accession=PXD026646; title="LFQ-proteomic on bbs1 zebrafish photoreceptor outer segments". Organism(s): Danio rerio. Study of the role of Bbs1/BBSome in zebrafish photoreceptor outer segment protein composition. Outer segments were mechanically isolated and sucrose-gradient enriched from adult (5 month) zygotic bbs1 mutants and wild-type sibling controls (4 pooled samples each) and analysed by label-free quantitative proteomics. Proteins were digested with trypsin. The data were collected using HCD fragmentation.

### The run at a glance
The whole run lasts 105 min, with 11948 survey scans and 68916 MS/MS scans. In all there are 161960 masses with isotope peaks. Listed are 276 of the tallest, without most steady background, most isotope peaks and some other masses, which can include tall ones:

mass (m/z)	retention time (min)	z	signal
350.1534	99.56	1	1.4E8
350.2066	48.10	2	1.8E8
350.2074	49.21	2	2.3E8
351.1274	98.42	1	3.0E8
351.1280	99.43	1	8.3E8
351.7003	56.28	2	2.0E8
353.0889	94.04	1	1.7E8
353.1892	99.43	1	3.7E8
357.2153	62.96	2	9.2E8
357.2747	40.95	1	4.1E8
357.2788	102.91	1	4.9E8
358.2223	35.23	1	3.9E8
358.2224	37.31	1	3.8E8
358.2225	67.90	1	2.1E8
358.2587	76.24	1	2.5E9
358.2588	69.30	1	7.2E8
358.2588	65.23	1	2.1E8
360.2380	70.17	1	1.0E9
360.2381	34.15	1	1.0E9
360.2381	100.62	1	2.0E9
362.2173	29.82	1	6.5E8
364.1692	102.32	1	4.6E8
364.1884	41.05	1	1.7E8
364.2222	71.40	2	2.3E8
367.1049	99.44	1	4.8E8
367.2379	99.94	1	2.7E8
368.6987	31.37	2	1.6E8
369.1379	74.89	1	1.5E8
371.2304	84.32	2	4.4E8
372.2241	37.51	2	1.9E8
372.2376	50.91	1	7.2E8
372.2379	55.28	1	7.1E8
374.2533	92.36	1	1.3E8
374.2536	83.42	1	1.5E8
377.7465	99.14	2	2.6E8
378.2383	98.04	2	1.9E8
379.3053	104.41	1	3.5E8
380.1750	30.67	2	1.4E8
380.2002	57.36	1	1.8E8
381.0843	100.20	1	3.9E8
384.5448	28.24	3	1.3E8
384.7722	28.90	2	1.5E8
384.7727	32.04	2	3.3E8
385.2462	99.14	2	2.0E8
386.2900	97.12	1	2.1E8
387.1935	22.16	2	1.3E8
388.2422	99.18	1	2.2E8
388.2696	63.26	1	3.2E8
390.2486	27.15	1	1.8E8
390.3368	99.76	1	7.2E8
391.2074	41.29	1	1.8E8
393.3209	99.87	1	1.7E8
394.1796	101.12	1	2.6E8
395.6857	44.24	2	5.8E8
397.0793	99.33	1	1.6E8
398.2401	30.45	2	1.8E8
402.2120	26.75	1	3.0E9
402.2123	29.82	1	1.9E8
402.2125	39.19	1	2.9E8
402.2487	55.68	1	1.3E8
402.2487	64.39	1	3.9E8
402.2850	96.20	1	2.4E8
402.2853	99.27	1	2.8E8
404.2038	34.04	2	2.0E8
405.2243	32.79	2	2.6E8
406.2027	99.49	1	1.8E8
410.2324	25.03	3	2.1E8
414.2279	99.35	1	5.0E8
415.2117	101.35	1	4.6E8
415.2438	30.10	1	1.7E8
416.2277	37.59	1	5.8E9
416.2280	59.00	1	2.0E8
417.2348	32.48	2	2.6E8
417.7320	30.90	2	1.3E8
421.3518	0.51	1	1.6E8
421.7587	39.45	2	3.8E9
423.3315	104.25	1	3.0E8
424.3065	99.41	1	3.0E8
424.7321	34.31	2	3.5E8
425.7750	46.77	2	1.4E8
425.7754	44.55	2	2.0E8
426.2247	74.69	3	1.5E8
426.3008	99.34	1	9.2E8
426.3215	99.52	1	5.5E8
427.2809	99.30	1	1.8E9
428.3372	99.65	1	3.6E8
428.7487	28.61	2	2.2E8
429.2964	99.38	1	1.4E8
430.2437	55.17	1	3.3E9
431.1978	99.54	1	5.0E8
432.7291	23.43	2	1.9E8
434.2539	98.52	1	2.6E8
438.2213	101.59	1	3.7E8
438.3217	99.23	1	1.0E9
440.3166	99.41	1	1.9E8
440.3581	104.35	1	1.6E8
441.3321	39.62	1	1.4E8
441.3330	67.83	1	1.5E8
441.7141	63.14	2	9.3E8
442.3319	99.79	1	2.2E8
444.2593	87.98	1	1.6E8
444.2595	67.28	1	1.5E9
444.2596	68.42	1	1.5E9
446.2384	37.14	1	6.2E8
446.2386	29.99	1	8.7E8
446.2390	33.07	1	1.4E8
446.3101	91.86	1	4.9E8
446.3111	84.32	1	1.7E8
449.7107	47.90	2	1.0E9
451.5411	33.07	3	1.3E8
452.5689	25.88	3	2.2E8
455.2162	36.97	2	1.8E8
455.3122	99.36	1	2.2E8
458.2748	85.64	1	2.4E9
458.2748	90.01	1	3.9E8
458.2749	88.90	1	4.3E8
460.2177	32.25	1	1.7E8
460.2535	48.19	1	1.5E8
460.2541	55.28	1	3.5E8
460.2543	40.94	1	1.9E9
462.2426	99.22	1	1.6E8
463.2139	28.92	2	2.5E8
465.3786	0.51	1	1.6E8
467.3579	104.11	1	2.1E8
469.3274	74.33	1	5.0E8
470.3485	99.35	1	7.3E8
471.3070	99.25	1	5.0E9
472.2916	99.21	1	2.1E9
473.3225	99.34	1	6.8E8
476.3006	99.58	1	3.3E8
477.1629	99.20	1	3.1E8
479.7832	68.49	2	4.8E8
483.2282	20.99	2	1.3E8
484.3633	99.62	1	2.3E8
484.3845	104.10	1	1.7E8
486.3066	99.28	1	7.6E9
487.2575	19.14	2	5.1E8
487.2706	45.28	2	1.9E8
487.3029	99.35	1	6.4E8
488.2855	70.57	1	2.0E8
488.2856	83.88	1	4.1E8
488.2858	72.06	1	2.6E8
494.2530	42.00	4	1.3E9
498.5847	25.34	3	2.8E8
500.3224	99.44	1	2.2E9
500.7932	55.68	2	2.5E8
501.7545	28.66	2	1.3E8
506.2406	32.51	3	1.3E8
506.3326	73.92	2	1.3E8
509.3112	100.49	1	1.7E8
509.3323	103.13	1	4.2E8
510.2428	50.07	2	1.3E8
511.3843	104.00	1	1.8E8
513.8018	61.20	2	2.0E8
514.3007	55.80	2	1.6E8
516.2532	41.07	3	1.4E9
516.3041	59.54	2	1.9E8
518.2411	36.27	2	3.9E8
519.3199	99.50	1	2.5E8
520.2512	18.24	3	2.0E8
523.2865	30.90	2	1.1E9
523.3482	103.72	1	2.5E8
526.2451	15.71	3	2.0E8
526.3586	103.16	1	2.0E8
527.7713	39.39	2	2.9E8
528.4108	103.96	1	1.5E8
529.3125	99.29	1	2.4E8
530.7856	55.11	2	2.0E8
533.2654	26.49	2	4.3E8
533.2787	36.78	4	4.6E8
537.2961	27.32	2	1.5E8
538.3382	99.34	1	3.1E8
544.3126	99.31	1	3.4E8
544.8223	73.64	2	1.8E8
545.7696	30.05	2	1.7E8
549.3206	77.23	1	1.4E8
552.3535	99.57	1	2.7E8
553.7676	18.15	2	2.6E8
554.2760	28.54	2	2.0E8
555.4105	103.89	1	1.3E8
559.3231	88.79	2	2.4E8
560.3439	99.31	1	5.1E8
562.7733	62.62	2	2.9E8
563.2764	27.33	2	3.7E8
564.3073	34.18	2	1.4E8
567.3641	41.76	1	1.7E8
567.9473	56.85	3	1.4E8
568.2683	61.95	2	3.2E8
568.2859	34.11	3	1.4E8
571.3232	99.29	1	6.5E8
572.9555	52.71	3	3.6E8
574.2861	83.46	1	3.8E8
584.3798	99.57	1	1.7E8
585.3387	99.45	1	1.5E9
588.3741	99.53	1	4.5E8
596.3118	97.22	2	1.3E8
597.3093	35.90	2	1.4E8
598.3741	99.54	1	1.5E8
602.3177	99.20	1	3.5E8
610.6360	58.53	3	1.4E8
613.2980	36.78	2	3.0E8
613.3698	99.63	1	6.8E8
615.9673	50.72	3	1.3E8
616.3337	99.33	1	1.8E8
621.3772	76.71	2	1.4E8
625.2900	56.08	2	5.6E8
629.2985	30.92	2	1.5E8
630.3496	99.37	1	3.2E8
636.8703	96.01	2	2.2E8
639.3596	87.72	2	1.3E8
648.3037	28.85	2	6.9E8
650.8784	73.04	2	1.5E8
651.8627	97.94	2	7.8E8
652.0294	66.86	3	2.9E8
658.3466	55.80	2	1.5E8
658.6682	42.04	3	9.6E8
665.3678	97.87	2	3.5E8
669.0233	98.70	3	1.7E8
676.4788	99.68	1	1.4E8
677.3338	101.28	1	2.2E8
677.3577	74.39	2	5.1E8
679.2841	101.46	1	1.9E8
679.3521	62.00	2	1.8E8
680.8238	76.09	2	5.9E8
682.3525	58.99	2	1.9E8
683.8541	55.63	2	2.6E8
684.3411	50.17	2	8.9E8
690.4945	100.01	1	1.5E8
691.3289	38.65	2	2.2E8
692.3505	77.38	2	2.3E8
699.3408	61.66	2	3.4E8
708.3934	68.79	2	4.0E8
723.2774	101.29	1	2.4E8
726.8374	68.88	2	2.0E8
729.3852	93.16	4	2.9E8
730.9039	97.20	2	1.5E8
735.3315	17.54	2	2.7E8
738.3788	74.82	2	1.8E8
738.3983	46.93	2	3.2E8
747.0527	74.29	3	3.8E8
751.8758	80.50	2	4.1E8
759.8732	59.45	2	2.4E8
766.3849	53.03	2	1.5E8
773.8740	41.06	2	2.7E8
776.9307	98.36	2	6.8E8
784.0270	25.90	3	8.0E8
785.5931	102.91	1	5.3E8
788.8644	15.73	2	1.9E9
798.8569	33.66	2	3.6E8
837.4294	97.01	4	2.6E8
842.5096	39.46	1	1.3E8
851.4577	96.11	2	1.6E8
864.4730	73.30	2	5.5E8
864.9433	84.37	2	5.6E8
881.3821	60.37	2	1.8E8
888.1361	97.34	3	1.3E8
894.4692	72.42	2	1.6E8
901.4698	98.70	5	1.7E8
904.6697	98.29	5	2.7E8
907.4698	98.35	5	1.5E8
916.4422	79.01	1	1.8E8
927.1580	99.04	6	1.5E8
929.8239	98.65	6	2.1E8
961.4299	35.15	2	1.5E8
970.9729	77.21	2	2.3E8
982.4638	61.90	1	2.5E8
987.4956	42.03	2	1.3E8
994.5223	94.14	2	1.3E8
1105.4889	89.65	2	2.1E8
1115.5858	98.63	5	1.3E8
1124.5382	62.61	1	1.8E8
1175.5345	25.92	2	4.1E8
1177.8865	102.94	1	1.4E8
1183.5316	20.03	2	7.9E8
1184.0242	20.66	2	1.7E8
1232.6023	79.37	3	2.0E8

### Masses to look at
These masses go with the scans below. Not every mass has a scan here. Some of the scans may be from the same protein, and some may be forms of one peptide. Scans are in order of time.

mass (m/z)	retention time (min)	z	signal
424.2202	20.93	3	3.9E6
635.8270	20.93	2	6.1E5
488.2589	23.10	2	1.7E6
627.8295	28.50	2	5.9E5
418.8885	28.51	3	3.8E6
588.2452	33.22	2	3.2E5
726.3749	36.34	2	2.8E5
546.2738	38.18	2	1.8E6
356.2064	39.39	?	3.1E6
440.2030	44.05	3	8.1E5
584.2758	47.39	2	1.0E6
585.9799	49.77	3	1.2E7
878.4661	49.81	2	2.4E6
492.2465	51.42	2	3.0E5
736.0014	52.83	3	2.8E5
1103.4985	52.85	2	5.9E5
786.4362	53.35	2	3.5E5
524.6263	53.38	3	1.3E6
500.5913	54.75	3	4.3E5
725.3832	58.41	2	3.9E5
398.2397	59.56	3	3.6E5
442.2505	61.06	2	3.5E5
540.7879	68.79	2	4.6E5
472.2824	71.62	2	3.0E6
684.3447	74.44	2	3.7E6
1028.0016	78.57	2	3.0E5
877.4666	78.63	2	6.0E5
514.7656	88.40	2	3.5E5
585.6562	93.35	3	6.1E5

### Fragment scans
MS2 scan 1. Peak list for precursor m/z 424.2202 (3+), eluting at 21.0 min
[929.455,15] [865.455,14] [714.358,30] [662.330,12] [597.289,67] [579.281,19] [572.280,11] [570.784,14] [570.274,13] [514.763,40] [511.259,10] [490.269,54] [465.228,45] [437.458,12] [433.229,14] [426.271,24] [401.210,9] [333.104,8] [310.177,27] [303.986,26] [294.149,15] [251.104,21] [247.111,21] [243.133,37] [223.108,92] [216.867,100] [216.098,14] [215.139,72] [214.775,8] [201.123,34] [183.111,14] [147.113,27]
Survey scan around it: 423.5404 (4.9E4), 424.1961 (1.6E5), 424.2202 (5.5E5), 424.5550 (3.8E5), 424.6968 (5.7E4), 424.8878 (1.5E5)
Proposed peptide: IEVSQSHPVM[+15.9949]K (0.99)
Ions assigned: 147.113 (y1) | 215.139 (a2) | 243.133 (b2) | 294.149 (y2) | 426.271 (y4-64) | 433.229 (y8-64(2+)) | 465.228 (y8(2+)) | 490.269 (y4) | 514.763 (y9(2+)) | 570.274 (y10-18(2+)) | 579.281 (y10(2+)) | 714.358 (y6) | 865.455 (y8-64) | 929.455 (y8)

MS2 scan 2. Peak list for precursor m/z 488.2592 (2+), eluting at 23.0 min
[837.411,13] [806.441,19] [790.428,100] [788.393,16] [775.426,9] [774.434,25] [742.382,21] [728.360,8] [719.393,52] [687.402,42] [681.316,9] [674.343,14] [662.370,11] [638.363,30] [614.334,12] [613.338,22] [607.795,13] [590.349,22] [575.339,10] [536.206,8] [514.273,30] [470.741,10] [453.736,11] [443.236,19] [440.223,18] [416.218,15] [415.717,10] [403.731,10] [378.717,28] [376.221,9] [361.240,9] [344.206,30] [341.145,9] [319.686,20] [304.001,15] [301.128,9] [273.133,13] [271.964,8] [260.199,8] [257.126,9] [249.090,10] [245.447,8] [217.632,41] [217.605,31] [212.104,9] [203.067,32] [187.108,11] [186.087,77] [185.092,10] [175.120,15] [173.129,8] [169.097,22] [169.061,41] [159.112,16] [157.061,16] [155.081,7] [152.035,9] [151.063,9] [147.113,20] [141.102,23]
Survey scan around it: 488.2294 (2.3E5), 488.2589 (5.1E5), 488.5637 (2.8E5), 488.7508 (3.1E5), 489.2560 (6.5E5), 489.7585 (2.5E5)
Proposed peptide: GQAGSDVTIK (0.99)
Ions assigned: 147.113 (y1) | 169.061 (b2-17) | 186.087 (b2) | 257.126 (b3) | 260.199 (y2) | 361.240 (y3) | 575.339 (y5) | 662.370 (y6) | 719.393 (y7) | 790.428 (y8)
Likely also present: TM[+15.9949]TYAHEVAGPNR (3+, m/z 488.23): 175.120 (y1) | 249.090 (b2) | 443.236 (y4) | 514.273 (y5) | 613.338 (y6) | 742.382 (y7)

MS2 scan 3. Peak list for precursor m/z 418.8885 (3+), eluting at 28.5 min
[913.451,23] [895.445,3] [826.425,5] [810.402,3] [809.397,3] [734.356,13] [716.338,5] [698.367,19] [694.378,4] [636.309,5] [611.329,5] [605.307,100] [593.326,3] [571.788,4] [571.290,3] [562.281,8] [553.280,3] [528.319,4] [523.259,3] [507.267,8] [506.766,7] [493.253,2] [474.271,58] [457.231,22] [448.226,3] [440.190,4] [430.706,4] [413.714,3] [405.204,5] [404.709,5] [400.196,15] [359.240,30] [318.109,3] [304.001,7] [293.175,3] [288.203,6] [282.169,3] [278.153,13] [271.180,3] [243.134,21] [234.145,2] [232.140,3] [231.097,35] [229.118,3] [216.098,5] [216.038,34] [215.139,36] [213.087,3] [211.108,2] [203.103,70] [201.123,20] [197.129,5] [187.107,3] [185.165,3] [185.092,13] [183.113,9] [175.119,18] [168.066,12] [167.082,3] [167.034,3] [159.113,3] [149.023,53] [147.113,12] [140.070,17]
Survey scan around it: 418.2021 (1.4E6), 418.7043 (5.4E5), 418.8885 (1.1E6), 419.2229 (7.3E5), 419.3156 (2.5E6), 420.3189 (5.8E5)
Relative to scan 1, this peptide measures about 16.00 Da lighter. Shared peaks include scan 1's b2 and y1. Moved by the same mass, divided by the ion's charge: that scan's y2 to 278.153, y4 to 474.271, y6 to 698.367, y8 to 913.451, y8(2+) to 457.231.
Proposed peptide: IEVSQSHPVMK (0.99)
Ions assigned: 147.113 (y1) | 215.139 (a2) | 243.134 (b2) | 278.153 (y2) | 404.709 (y7-18(2+)) | 405.204 (y7-17(2+)) | 413.714 (y7(2+)) | 440.190 (internal-SQSH) | 448.226 (y8-18(2+)) | 457.231 (y8(2+)) | 474.271 (y4) | 506.766 (y9(2+)) | 507.267 (y9(2+) isotope) | 562.281 (y10-18(2+)) | 571.290 (y10(2+)) | 571.788 (y10(2+) isotope) | 611.329 (y5) | 698.367 (y6) | 809.397 (y7-17) | 810.402 (y7-17 isotope) | 826.425 (y7) | 895.445 (y8-18) | 913.451 (y8)

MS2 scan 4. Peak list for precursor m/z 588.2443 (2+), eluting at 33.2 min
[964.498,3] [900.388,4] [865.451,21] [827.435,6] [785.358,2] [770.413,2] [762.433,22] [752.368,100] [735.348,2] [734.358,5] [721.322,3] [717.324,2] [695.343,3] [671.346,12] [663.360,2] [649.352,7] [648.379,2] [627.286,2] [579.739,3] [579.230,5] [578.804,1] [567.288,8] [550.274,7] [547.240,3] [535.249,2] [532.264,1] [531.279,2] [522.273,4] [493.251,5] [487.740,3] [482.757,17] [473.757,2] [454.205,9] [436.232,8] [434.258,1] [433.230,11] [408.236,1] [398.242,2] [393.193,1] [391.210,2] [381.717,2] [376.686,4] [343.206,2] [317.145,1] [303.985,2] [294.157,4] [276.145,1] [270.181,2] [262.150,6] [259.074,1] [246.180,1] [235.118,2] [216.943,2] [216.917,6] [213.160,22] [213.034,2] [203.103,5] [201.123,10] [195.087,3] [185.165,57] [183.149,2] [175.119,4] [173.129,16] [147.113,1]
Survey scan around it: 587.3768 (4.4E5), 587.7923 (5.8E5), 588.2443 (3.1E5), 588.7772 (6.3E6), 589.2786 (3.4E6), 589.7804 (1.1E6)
Proposed peptide: QM[+15.9949]DGTSFSMR (0.90)
Ions assigned: 175.119 (y1) | 259.074 (b2-17) | 393.193 (y3) | 579.230 (precursor-18(2+)) | 579.739 (precursor-17(2+)) | 627.286 (y5) | 785.358 (y7) | 900.388 (y8)

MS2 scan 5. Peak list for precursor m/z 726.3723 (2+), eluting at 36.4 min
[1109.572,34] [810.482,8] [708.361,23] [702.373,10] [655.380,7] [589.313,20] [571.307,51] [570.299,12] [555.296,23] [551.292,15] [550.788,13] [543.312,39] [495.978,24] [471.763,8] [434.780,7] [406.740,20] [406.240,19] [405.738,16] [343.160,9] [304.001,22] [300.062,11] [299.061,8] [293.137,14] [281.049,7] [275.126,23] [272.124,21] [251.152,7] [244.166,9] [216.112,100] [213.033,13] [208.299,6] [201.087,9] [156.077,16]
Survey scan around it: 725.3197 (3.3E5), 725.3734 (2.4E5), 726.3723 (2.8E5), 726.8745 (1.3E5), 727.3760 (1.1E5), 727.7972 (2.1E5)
Proposed peptide: AEAAPEEVTPNPVK (0.90)
Ions assigned: 201.087 (b2) | 272.124 (b3) | 343.160 (b4) | 555.296 (y10(2+)) | 655.380 (y6)

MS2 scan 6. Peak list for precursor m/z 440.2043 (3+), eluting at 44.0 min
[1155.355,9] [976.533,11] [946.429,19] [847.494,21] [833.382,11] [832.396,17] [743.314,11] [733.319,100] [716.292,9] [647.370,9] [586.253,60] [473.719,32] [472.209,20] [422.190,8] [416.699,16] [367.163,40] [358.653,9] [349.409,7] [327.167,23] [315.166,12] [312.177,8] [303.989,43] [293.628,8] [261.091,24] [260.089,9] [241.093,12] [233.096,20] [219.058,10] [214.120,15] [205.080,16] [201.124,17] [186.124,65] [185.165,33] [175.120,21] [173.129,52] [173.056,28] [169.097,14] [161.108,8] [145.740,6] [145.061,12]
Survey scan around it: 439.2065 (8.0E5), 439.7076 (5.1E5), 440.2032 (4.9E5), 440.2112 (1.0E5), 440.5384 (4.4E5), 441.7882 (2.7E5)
Proposed peptide: GDSLNVFNC[+57.0215]HR (0.99)
Ions assigned: 145.061 (a2) | 173.056 (b2) | 173.129 (internal-SL-28) | 175.120 (y1) | 186.124 (internal-NV-28) | 201.124 (internal-SL) | 214.120 (internal-NV) | 260.089 (b3) | 293.628 (y4(2+)) | 312.177 (y2) | 315.166 (internal-SLN) | 358.653 (y5-17(2+)) | 367.163 (y5(2+)) | 416.699 (y6(2+)) | 472.209 (y3) | 473.719 (y7(2+)) | 586.253 (y4) | 716.292 (y5-17) | 733.319 (y5) | 832.396 (y6) | 946.429 (y7)

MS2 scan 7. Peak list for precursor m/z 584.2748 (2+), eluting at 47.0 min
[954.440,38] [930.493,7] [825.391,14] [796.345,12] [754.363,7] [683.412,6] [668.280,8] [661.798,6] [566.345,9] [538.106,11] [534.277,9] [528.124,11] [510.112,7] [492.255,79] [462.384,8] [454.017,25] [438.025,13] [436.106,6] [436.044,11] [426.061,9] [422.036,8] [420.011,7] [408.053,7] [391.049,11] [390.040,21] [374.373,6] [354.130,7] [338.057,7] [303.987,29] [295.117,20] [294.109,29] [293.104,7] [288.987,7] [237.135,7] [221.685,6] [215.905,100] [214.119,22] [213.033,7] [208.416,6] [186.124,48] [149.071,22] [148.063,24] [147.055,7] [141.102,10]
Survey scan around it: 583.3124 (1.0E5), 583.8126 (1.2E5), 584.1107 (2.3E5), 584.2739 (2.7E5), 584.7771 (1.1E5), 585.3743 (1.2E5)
Proposed peptide: NVEAFDPGYR (0.90)
Ions assigned: 186.124 (a2) | 214.119 (b2) | 492.255 (y4) | 754.363 (y6) | 825.391 (y7) | 954.440 (y8)

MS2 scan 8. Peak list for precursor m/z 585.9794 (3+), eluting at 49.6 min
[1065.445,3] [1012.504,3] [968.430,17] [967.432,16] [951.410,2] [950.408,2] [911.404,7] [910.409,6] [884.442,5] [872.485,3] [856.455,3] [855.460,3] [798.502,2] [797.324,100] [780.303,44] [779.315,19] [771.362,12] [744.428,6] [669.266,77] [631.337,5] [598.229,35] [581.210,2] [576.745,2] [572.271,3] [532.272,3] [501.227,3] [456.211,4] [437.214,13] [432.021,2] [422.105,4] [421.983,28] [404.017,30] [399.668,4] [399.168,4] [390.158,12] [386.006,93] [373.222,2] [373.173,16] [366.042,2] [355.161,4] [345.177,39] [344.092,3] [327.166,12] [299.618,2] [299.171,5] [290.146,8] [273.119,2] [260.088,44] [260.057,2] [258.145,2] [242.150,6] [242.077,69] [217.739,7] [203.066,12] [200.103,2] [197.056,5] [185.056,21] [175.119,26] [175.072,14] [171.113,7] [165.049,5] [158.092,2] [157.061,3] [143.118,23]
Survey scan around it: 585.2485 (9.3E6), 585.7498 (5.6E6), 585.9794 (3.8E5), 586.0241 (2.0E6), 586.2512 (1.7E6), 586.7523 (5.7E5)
Proposed peptide: IRDAEEGIQLVQQEK (0.90)
Ions assigned: 258.145 (y2-18) | 532.272 (y4) | 631.337 (y5) | 744.428 (y6) | 771.362 (b7) | 855.460 (y7-17) | 856.455 (a8) | 872.485 (y7) | 884.442 (b8) | 1012.504 (b9)

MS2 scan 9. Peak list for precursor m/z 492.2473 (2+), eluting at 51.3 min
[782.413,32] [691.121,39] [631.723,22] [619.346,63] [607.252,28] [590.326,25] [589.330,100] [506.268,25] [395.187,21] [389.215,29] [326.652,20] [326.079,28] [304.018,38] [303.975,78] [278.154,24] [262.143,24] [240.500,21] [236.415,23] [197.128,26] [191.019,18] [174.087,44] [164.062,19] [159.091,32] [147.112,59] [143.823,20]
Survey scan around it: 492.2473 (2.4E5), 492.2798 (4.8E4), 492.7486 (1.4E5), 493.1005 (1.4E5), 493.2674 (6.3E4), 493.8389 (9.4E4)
Proposed peptide: NSYLEVMK (0.99)
Ions assigned: 147.112 (y1) | 174.087 (a2) | 278.154 (y2) | 506.268 (y4) | 619.346 (y5) | 782.413 (y6)

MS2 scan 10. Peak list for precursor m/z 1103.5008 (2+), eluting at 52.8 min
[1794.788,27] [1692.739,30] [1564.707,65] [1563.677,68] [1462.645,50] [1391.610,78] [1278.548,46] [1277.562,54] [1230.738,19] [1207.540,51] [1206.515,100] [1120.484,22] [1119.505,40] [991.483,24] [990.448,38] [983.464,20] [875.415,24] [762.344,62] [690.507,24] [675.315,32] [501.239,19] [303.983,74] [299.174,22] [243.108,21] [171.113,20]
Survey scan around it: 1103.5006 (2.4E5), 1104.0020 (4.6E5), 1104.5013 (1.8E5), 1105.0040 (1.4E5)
Proposed peptide: GLQNTETANASEDLSSSYYR (0.99)
Ions assigned: 171.113 (b2) | 243.108 (internal-QN) | 299.174 (b3) | 501.239 (y3) | 675.315 (y5) | 762.344 (y6) | 875.415 (y7) | 990.448 (y8) | 1119.505 (y9) | 1206.515 (y10) | 1277.562 (y11) | 1391.610 (y12) | 1462.645 (y13) | 1563.677 (y14) | 1692.739 (y15)

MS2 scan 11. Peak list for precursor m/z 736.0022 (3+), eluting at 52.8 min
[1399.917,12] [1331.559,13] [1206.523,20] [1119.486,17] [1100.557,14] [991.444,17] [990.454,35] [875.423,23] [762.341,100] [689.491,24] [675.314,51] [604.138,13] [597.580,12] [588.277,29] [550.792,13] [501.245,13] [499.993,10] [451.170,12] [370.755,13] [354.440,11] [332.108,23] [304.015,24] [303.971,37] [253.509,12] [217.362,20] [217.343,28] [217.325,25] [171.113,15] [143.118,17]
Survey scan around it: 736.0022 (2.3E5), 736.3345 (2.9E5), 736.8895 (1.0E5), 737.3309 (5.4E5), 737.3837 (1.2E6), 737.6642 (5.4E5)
Same neutral mass as scan 10, in a different charge state and at about the same time. The peaks in common include scan 10's b2, y3, y5, y6, y7, y8, y9 and y10.
Proposed peptide: GLQNTETANASEDLSSSYYR (0.90)
Ions assigned: 143.118 (a2) | 171.113 (b2) | 332.108 (internal-SED) | 501.245 (y3) | 588.277 (y4) | 675.314 (y5) | 762.341 (y6) | 875.423 (y7) | 990.454 (y8) | 1119.486 (y9) | 1206.523 (y10) | 1331.559 (b13)

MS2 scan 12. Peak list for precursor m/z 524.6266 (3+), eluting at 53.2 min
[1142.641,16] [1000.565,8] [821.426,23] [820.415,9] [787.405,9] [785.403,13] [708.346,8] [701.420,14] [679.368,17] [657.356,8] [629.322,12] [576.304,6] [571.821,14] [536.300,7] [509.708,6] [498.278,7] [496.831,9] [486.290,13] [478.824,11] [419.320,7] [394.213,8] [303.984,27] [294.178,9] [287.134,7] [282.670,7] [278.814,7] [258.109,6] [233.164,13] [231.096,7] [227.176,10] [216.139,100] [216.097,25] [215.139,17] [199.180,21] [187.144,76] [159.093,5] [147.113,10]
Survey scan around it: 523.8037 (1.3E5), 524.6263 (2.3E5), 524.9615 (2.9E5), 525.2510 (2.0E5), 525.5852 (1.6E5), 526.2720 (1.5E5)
Proposed peptide: TLSQAADALSKPELK (0.99)
Ions assigned: 147.113 (y1) | 187.144 (a2) | 215.139 (b2) | 258.109 (internal-AAD) | 287.134 (internal-SQA) | 486.290 (y4) | 536.300 (y10(2+)) | 571.821 (y11(2+)) | 679.368 (y13(2+)) | 701.420 (y6) | 1000.565 (y9) | 1142.641 (y11)

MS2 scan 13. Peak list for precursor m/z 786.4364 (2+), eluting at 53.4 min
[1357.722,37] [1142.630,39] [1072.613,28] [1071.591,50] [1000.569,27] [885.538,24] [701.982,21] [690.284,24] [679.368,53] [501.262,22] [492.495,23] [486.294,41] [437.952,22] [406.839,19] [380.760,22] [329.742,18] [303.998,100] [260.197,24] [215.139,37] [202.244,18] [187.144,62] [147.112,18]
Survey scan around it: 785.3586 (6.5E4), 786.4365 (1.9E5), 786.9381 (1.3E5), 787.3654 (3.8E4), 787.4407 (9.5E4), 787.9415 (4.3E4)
The same neutral mass as scan 12, in a different charge state and at about the same time. The peaks in common include scan 12's b2, y1, y4, y9, y11 and y13(2+).
Proposed peptide: TLSQAADALSKPELK (0.99)
Ions assigned: 147.112 (y1) | 187.144 (a2) | 215.139 (b2) | 260.197 (y2) | 486.294 (y4) | 501.262 (b5) | 679.368 (y13(2+)) | 885.538 (y8) | 1000.569 (y9) | 1071.591 (y10) | 1142.630 (y11) | 1357.722 (y13)

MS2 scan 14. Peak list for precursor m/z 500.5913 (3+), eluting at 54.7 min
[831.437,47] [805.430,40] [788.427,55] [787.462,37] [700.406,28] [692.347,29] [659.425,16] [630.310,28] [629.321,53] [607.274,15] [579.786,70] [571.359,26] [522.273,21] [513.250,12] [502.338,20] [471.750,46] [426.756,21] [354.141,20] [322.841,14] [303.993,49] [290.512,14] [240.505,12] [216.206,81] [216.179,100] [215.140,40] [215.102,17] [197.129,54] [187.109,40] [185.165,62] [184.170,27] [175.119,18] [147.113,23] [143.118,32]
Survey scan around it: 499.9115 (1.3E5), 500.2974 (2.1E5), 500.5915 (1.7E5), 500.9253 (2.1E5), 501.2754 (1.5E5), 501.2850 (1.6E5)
Proposed peptide: ELVDTHIELDSTK (0.99)
Ions assigned: 147.113 (y1) | 215.140 (a2) | 354.141 (internal-DTH) | 471.750 (y8(2+)) | 522.273 (y9(2+)) | 579.786 (y10(2+)) | 629.321 (y11(2+)) | 692.347 (y6) | 805.430 (y7)

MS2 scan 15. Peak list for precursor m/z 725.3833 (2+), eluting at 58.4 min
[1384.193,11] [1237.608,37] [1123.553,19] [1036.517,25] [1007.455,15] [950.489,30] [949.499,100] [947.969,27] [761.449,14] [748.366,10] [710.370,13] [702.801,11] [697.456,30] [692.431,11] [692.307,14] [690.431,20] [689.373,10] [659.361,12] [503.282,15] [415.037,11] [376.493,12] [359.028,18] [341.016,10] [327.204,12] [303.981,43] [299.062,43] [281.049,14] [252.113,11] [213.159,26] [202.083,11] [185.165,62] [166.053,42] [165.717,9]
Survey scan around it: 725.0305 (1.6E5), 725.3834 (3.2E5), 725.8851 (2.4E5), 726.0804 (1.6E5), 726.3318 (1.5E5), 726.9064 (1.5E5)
Proposed peptide: LVNSSPYSVLQDK (0.99)
Ions assigned: 185.165 (a2) | 202.083 (internal-NS) | 213.159 (b2) | 327.204 (b3) | 503.282 (y4) | 689.373 (y6) | 949.499 (y8) | 1036.517 (y9) | 1123.553 (y10) | 1237.608 (y11)

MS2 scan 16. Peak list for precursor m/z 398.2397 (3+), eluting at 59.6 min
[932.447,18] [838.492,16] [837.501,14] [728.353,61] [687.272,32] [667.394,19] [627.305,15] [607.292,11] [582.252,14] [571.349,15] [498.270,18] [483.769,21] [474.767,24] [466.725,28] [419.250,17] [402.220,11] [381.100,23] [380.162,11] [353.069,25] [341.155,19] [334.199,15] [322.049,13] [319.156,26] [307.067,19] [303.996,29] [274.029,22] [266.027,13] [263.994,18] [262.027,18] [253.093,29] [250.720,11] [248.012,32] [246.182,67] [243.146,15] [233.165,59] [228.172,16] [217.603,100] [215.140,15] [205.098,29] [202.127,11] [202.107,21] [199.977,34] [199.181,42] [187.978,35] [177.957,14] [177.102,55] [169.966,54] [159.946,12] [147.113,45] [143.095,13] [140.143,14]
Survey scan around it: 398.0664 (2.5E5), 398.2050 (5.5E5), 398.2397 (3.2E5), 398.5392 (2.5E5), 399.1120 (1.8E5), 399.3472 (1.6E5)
Proposed peptide: ILEGLHNLGVK (0.98)
Ions assigned: 147.113 (y1) | 199.181 (a2) | 228.172 (y2-18) | 246.182 (y2) | 334.199 (y6(2+)) | 419.250 (y8(2+)) | 474.767 (y9-18(2+)) | 483.769 (y9(2+)) | 667.394 (y6) | 837.501 (y8)

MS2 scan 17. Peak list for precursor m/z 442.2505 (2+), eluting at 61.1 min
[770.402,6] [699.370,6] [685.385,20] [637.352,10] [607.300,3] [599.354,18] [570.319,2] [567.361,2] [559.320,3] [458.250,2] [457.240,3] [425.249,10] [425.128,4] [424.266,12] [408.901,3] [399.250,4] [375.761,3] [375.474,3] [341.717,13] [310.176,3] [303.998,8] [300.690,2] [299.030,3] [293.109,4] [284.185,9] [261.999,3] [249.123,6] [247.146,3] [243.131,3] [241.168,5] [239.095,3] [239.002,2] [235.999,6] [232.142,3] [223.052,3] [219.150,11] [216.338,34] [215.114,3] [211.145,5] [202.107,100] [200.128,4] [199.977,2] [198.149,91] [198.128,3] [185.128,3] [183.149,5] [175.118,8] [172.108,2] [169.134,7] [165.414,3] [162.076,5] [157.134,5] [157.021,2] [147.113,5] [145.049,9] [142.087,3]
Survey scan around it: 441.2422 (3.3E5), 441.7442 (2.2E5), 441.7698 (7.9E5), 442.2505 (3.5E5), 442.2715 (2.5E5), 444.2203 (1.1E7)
Proposed peptide: LAELFYK (0.90)
Ions assigned: 147.113 (y1) | 157.134 (a2) | 185.128 (b2) | 310.176 (y2) | 457.240 (y3) | 570.319 (y4) | 699.370 (y5) | 770.402 (y6)

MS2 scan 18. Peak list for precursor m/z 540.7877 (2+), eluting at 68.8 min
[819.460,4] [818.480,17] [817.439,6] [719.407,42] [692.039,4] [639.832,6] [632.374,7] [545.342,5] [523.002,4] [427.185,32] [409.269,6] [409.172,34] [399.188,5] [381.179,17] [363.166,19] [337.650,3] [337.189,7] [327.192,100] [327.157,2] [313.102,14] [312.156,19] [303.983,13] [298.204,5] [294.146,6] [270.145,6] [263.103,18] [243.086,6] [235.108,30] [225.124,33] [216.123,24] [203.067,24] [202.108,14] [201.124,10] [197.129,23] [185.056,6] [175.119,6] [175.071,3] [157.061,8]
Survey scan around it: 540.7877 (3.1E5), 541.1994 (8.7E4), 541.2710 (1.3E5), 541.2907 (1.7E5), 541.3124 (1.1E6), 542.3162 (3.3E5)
Proposed peptide: DFVSSGLSLR (0.99)
Ions assigned: 175.119 (y1) | 235.108 (a2) | 263.103 (b2) | 545.342 (y5) | 632.374 (y6) | 719.407 (y7) | 818.480 (y8)

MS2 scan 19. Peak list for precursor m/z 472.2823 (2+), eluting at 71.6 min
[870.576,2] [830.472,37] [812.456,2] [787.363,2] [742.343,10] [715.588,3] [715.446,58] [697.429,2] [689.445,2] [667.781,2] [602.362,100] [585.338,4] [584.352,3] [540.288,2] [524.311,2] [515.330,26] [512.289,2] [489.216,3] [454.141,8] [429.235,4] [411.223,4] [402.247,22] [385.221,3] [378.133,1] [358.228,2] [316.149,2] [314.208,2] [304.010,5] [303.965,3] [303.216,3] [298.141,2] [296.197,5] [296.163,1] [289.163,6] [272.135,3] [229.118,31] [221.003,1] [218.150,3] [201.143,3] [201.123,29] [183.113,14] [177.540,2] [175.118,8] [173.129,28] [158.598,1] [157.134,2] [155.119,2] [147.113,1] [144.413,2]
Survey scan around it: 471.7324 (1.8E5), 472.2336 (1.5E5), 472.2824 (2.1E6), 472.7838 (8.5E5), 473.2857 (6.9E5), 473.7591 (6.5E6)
Proposed peptide: LDISLLNR (0.99)
Ions assigned: 175.118 (y1) | 201.123 (a2) | 229.118 (b2) | 272.135 (y2-17) | 289.163 (y2) | 298.141 (internal-DIS-18) | 314.208 (a3) | 316.149 (internal-DIS) | 358.228 (y6(2+)) | 385.221 (y3-17) | 402.247 (y3) | 411.223 (b4-18) | 429.235 (b4) | 515.330 (y4) | 524.311 (b5-18) | 584.352 (y5-18) | 585.338 (y5-17) | 602.362 (y5) | 697.429 (y6-18) | 715.446 (y6) | 812.456 (y7-18) | 830.472 (y7)

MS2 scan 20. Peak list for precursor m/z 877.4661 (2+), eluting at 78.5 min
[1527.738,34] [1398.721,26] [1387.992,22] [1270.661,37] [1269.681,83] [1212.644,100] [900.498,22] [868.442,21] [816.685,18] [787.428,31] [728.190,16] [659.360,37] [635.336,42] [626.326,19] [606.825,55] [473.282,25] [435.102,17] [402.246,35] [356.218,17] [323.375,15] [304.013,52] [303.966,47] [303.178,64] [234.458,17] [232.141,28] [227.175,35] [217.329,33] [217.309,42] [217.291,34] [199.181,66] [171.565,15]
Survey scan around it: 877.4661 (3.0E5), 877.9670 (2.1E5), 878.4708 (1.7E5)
Proposed peptide: IIEEGPGGTLQWAVAGR (0.99)
Ions assigned: 199.181 (a2) | 227.175 (b2) | 232.141 (y2) | 303.178 (y3) | 356.218 (b3) | 402.246 (y4) | 473.282 (y5) | 606.825 (y12(2+)) | 626.326 (y13-18(2+)) | 635.336 (y13(2+)) | 659.360 (y6) | 787.428 (y7) | 900.498 (y8) | 1212.644 (y12) | 1269.681 (y13) | 1398.721 (y14) | 1527.738 (y15)

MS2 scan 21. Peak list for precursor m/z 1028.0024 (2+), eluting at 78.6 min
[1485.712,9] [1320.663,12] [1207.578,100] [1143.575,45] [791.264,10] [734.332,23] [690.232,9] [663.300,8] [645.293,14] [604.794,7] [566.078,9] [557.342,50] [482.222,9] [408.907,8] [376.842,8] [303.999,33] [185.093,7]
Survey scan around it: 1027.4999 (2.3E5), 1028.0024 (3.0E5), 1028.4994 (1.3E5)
Proposed peptide: EIEQYAIPFM[+15.9949]GSDPSVVR as its M+1 isotope (0.60) or another sequence or form (0.40)
Ions assigned: 185.093 (internal-PS) | 482.222 (b4-18) | 557.342 (y5) | 645.293 (b5-18) | 663.300 (b5) | 734.332 (b6) | 1143.575 (y11-64) | 1207.578 (y11) | 1320.663 (y12)

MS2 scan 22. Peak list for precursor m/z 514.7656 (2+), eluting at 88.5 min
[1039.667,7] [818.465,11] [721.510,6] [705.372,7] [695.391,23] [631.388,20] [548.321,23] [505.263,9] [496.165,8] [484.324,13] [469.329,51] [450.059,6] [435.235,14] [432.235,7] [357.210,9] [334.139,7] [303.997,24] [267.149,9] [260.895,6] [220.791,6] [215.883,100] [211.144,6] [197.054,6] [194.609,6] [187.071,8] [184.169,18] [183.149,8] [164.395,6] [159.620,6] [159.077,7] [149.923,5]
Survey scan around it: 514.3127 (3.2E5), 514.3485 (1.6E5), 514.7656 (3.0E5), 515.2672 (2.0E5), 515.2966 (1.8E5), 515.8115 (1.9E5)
Proposed peptide: DAFFLLM[+15.9949]R (0.99)
Ions assigned: 159.077 (a2) | 187.071 (b2) | 334.139 (b3) | 435.235 (y3) | 484.324 (y4-64) | 548.321 (y4) | 631.388 (y5-64) | 695.391 (y5)

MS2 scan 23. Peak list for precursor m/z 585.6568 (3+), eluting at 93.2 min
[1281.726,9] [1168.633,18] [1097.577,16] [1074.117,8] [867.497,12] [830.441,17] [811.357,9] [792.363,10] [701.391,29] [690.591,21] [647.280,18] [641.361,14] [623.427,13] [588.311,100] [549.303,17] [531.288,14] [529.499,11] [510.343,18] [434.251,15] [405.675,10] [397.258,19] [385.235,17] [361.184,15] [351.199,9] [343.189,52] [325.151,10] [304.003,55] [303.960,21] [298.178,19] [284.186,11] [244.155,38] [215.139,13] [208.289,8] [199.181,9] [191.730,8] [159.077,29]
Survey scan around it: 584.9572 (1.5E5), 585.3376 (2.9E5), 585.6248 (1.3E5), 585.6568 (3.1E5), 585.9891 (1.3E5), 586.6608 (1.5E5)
Proposed peptide: SATTLLATEDEILHLK (0.99)
Ions assigned: 159.077 (b2) | 397.258 (y3) | 434.251 (y7(2+)) | 510.343 (y4) | 549.303 (y9(2+)) | 623.427 (y5) | 641.361 (y11(2+)) | 867.497 (y7) | 1097.577 (y9) | 1168.633 (y10) | 1281.726 (y11)
Likely also present: DAFQNAYLELGGLGER (3+, m/z 584.96): 361.184 (y3) | 531.288 (y5) | 588.311 (y6) | 647.280 (b6) | 830.441 (y8)

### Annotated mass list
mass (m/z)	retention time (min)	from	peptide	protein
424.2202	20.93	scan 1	IEVSQSHPVM[+15.9949]K	stra6
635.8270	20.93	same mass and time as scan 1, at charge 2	IEVSQSHPVM[+15.9949]K	stra6
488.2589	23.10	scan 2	GQAGSDVTIK	slc44a2
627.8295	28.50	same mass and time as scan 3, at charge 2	IEVSQSHPVMK	stra6
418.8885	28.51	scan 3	IEVSQSHPVMK	stra6
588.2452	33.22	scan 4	QM[+15.9949]DGTSFSMR	sccpdhb
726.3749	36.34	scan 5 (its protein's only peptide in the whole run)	AEAAPEEVTPNPVK	lsp1a (rests on one peptide)
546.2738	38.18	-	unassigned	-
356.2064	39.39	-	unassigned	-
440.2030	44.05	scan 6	GDSLNVFNC[+57.0215]HR	stra6
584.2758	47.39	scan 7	NVEAFDPGYR	stra6
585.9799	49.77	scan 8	IRDAEEGIQLVQQEK	stra6
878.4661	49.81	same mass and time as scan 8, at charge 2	IRDAEEGIQLVQQEK	stra6
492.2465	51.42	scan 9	NSYLEVMK	pdia6
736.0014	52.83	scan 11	GLQNTETANASEDLSSSYYR	stra6
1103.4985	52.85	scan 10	GLQNTETANASEDLSSSYYR	stra6
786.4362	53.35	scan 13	TLSQAADALSKPELK	sccpdhb
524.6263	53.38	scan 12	TLSQAADALSKPELK	sccpdhb
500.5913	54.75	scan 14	ELVDTHIELDSTK	spata18
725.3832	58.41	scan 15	LVNSSPYSVLQDK	spata18
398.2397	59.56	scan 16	ILEGLHNLGVK	uggt2
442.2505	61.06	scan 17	LAELFYK	uggt2
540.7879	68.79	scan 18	DFVSSGLSLR	mrps35
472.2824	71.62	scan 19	LDISLLNR	stra6
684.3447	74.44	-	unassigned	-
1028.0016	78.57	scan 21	EIEQYAIPFM[+15.9949]GSDPSVVR as its M+1 isotope (uncertain)	sccpdhb, if the peptide is right
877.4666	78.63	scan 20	IIEEGPGGTLQWAVAGR	sccpdhb
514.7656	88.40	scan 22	DAFFLLM[+15.9949]R	slc44a2 (or a close relative)
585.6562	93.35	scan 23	SATTLLATEDEILHLK	spata18

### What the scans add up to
- Scans 1, 3, 6, 7, 8, 10, 11 and 19: 6 peptides of Receptor for retinol uptake stra6 (stra6, F1RAX4). These scans cover residues 207-226, 377-387, 526-543, 551-561 and 581-595 of its 670 residues.
- Scans 2 and 22: 2 peptides of Choline transporter-like protein 2 (slc44a2, A0A8M2BD93). These scans cover residues 290-299 and 581-588 of its 847 residues. 1 of the peptides could also come from a close relative.
- Scans 4, 12, 13 and 20: 3 peptides of Saccharopine dehydrogenase-like oxidoreductase (sccpdhb, Q5XJV1). These scans cover residues 34-50, 58-72 and 332-341 of its 429 residues. Scan 21 may belong here too.
- Scans 14, 15 and 23: 3 peptides of Mitochondria-eating protein (spata18, Q503Q1). These scans cover residues 8-20, 143-155 and 158-173 of its 490 residues.
- Scans 16 and 17: 2 peptides of UDP-glucose ceramide glucosyltransferase-like 1 (uggt2, E7F6G9). These scans cover residues 395-405 and 492-498 of its 1527 residues.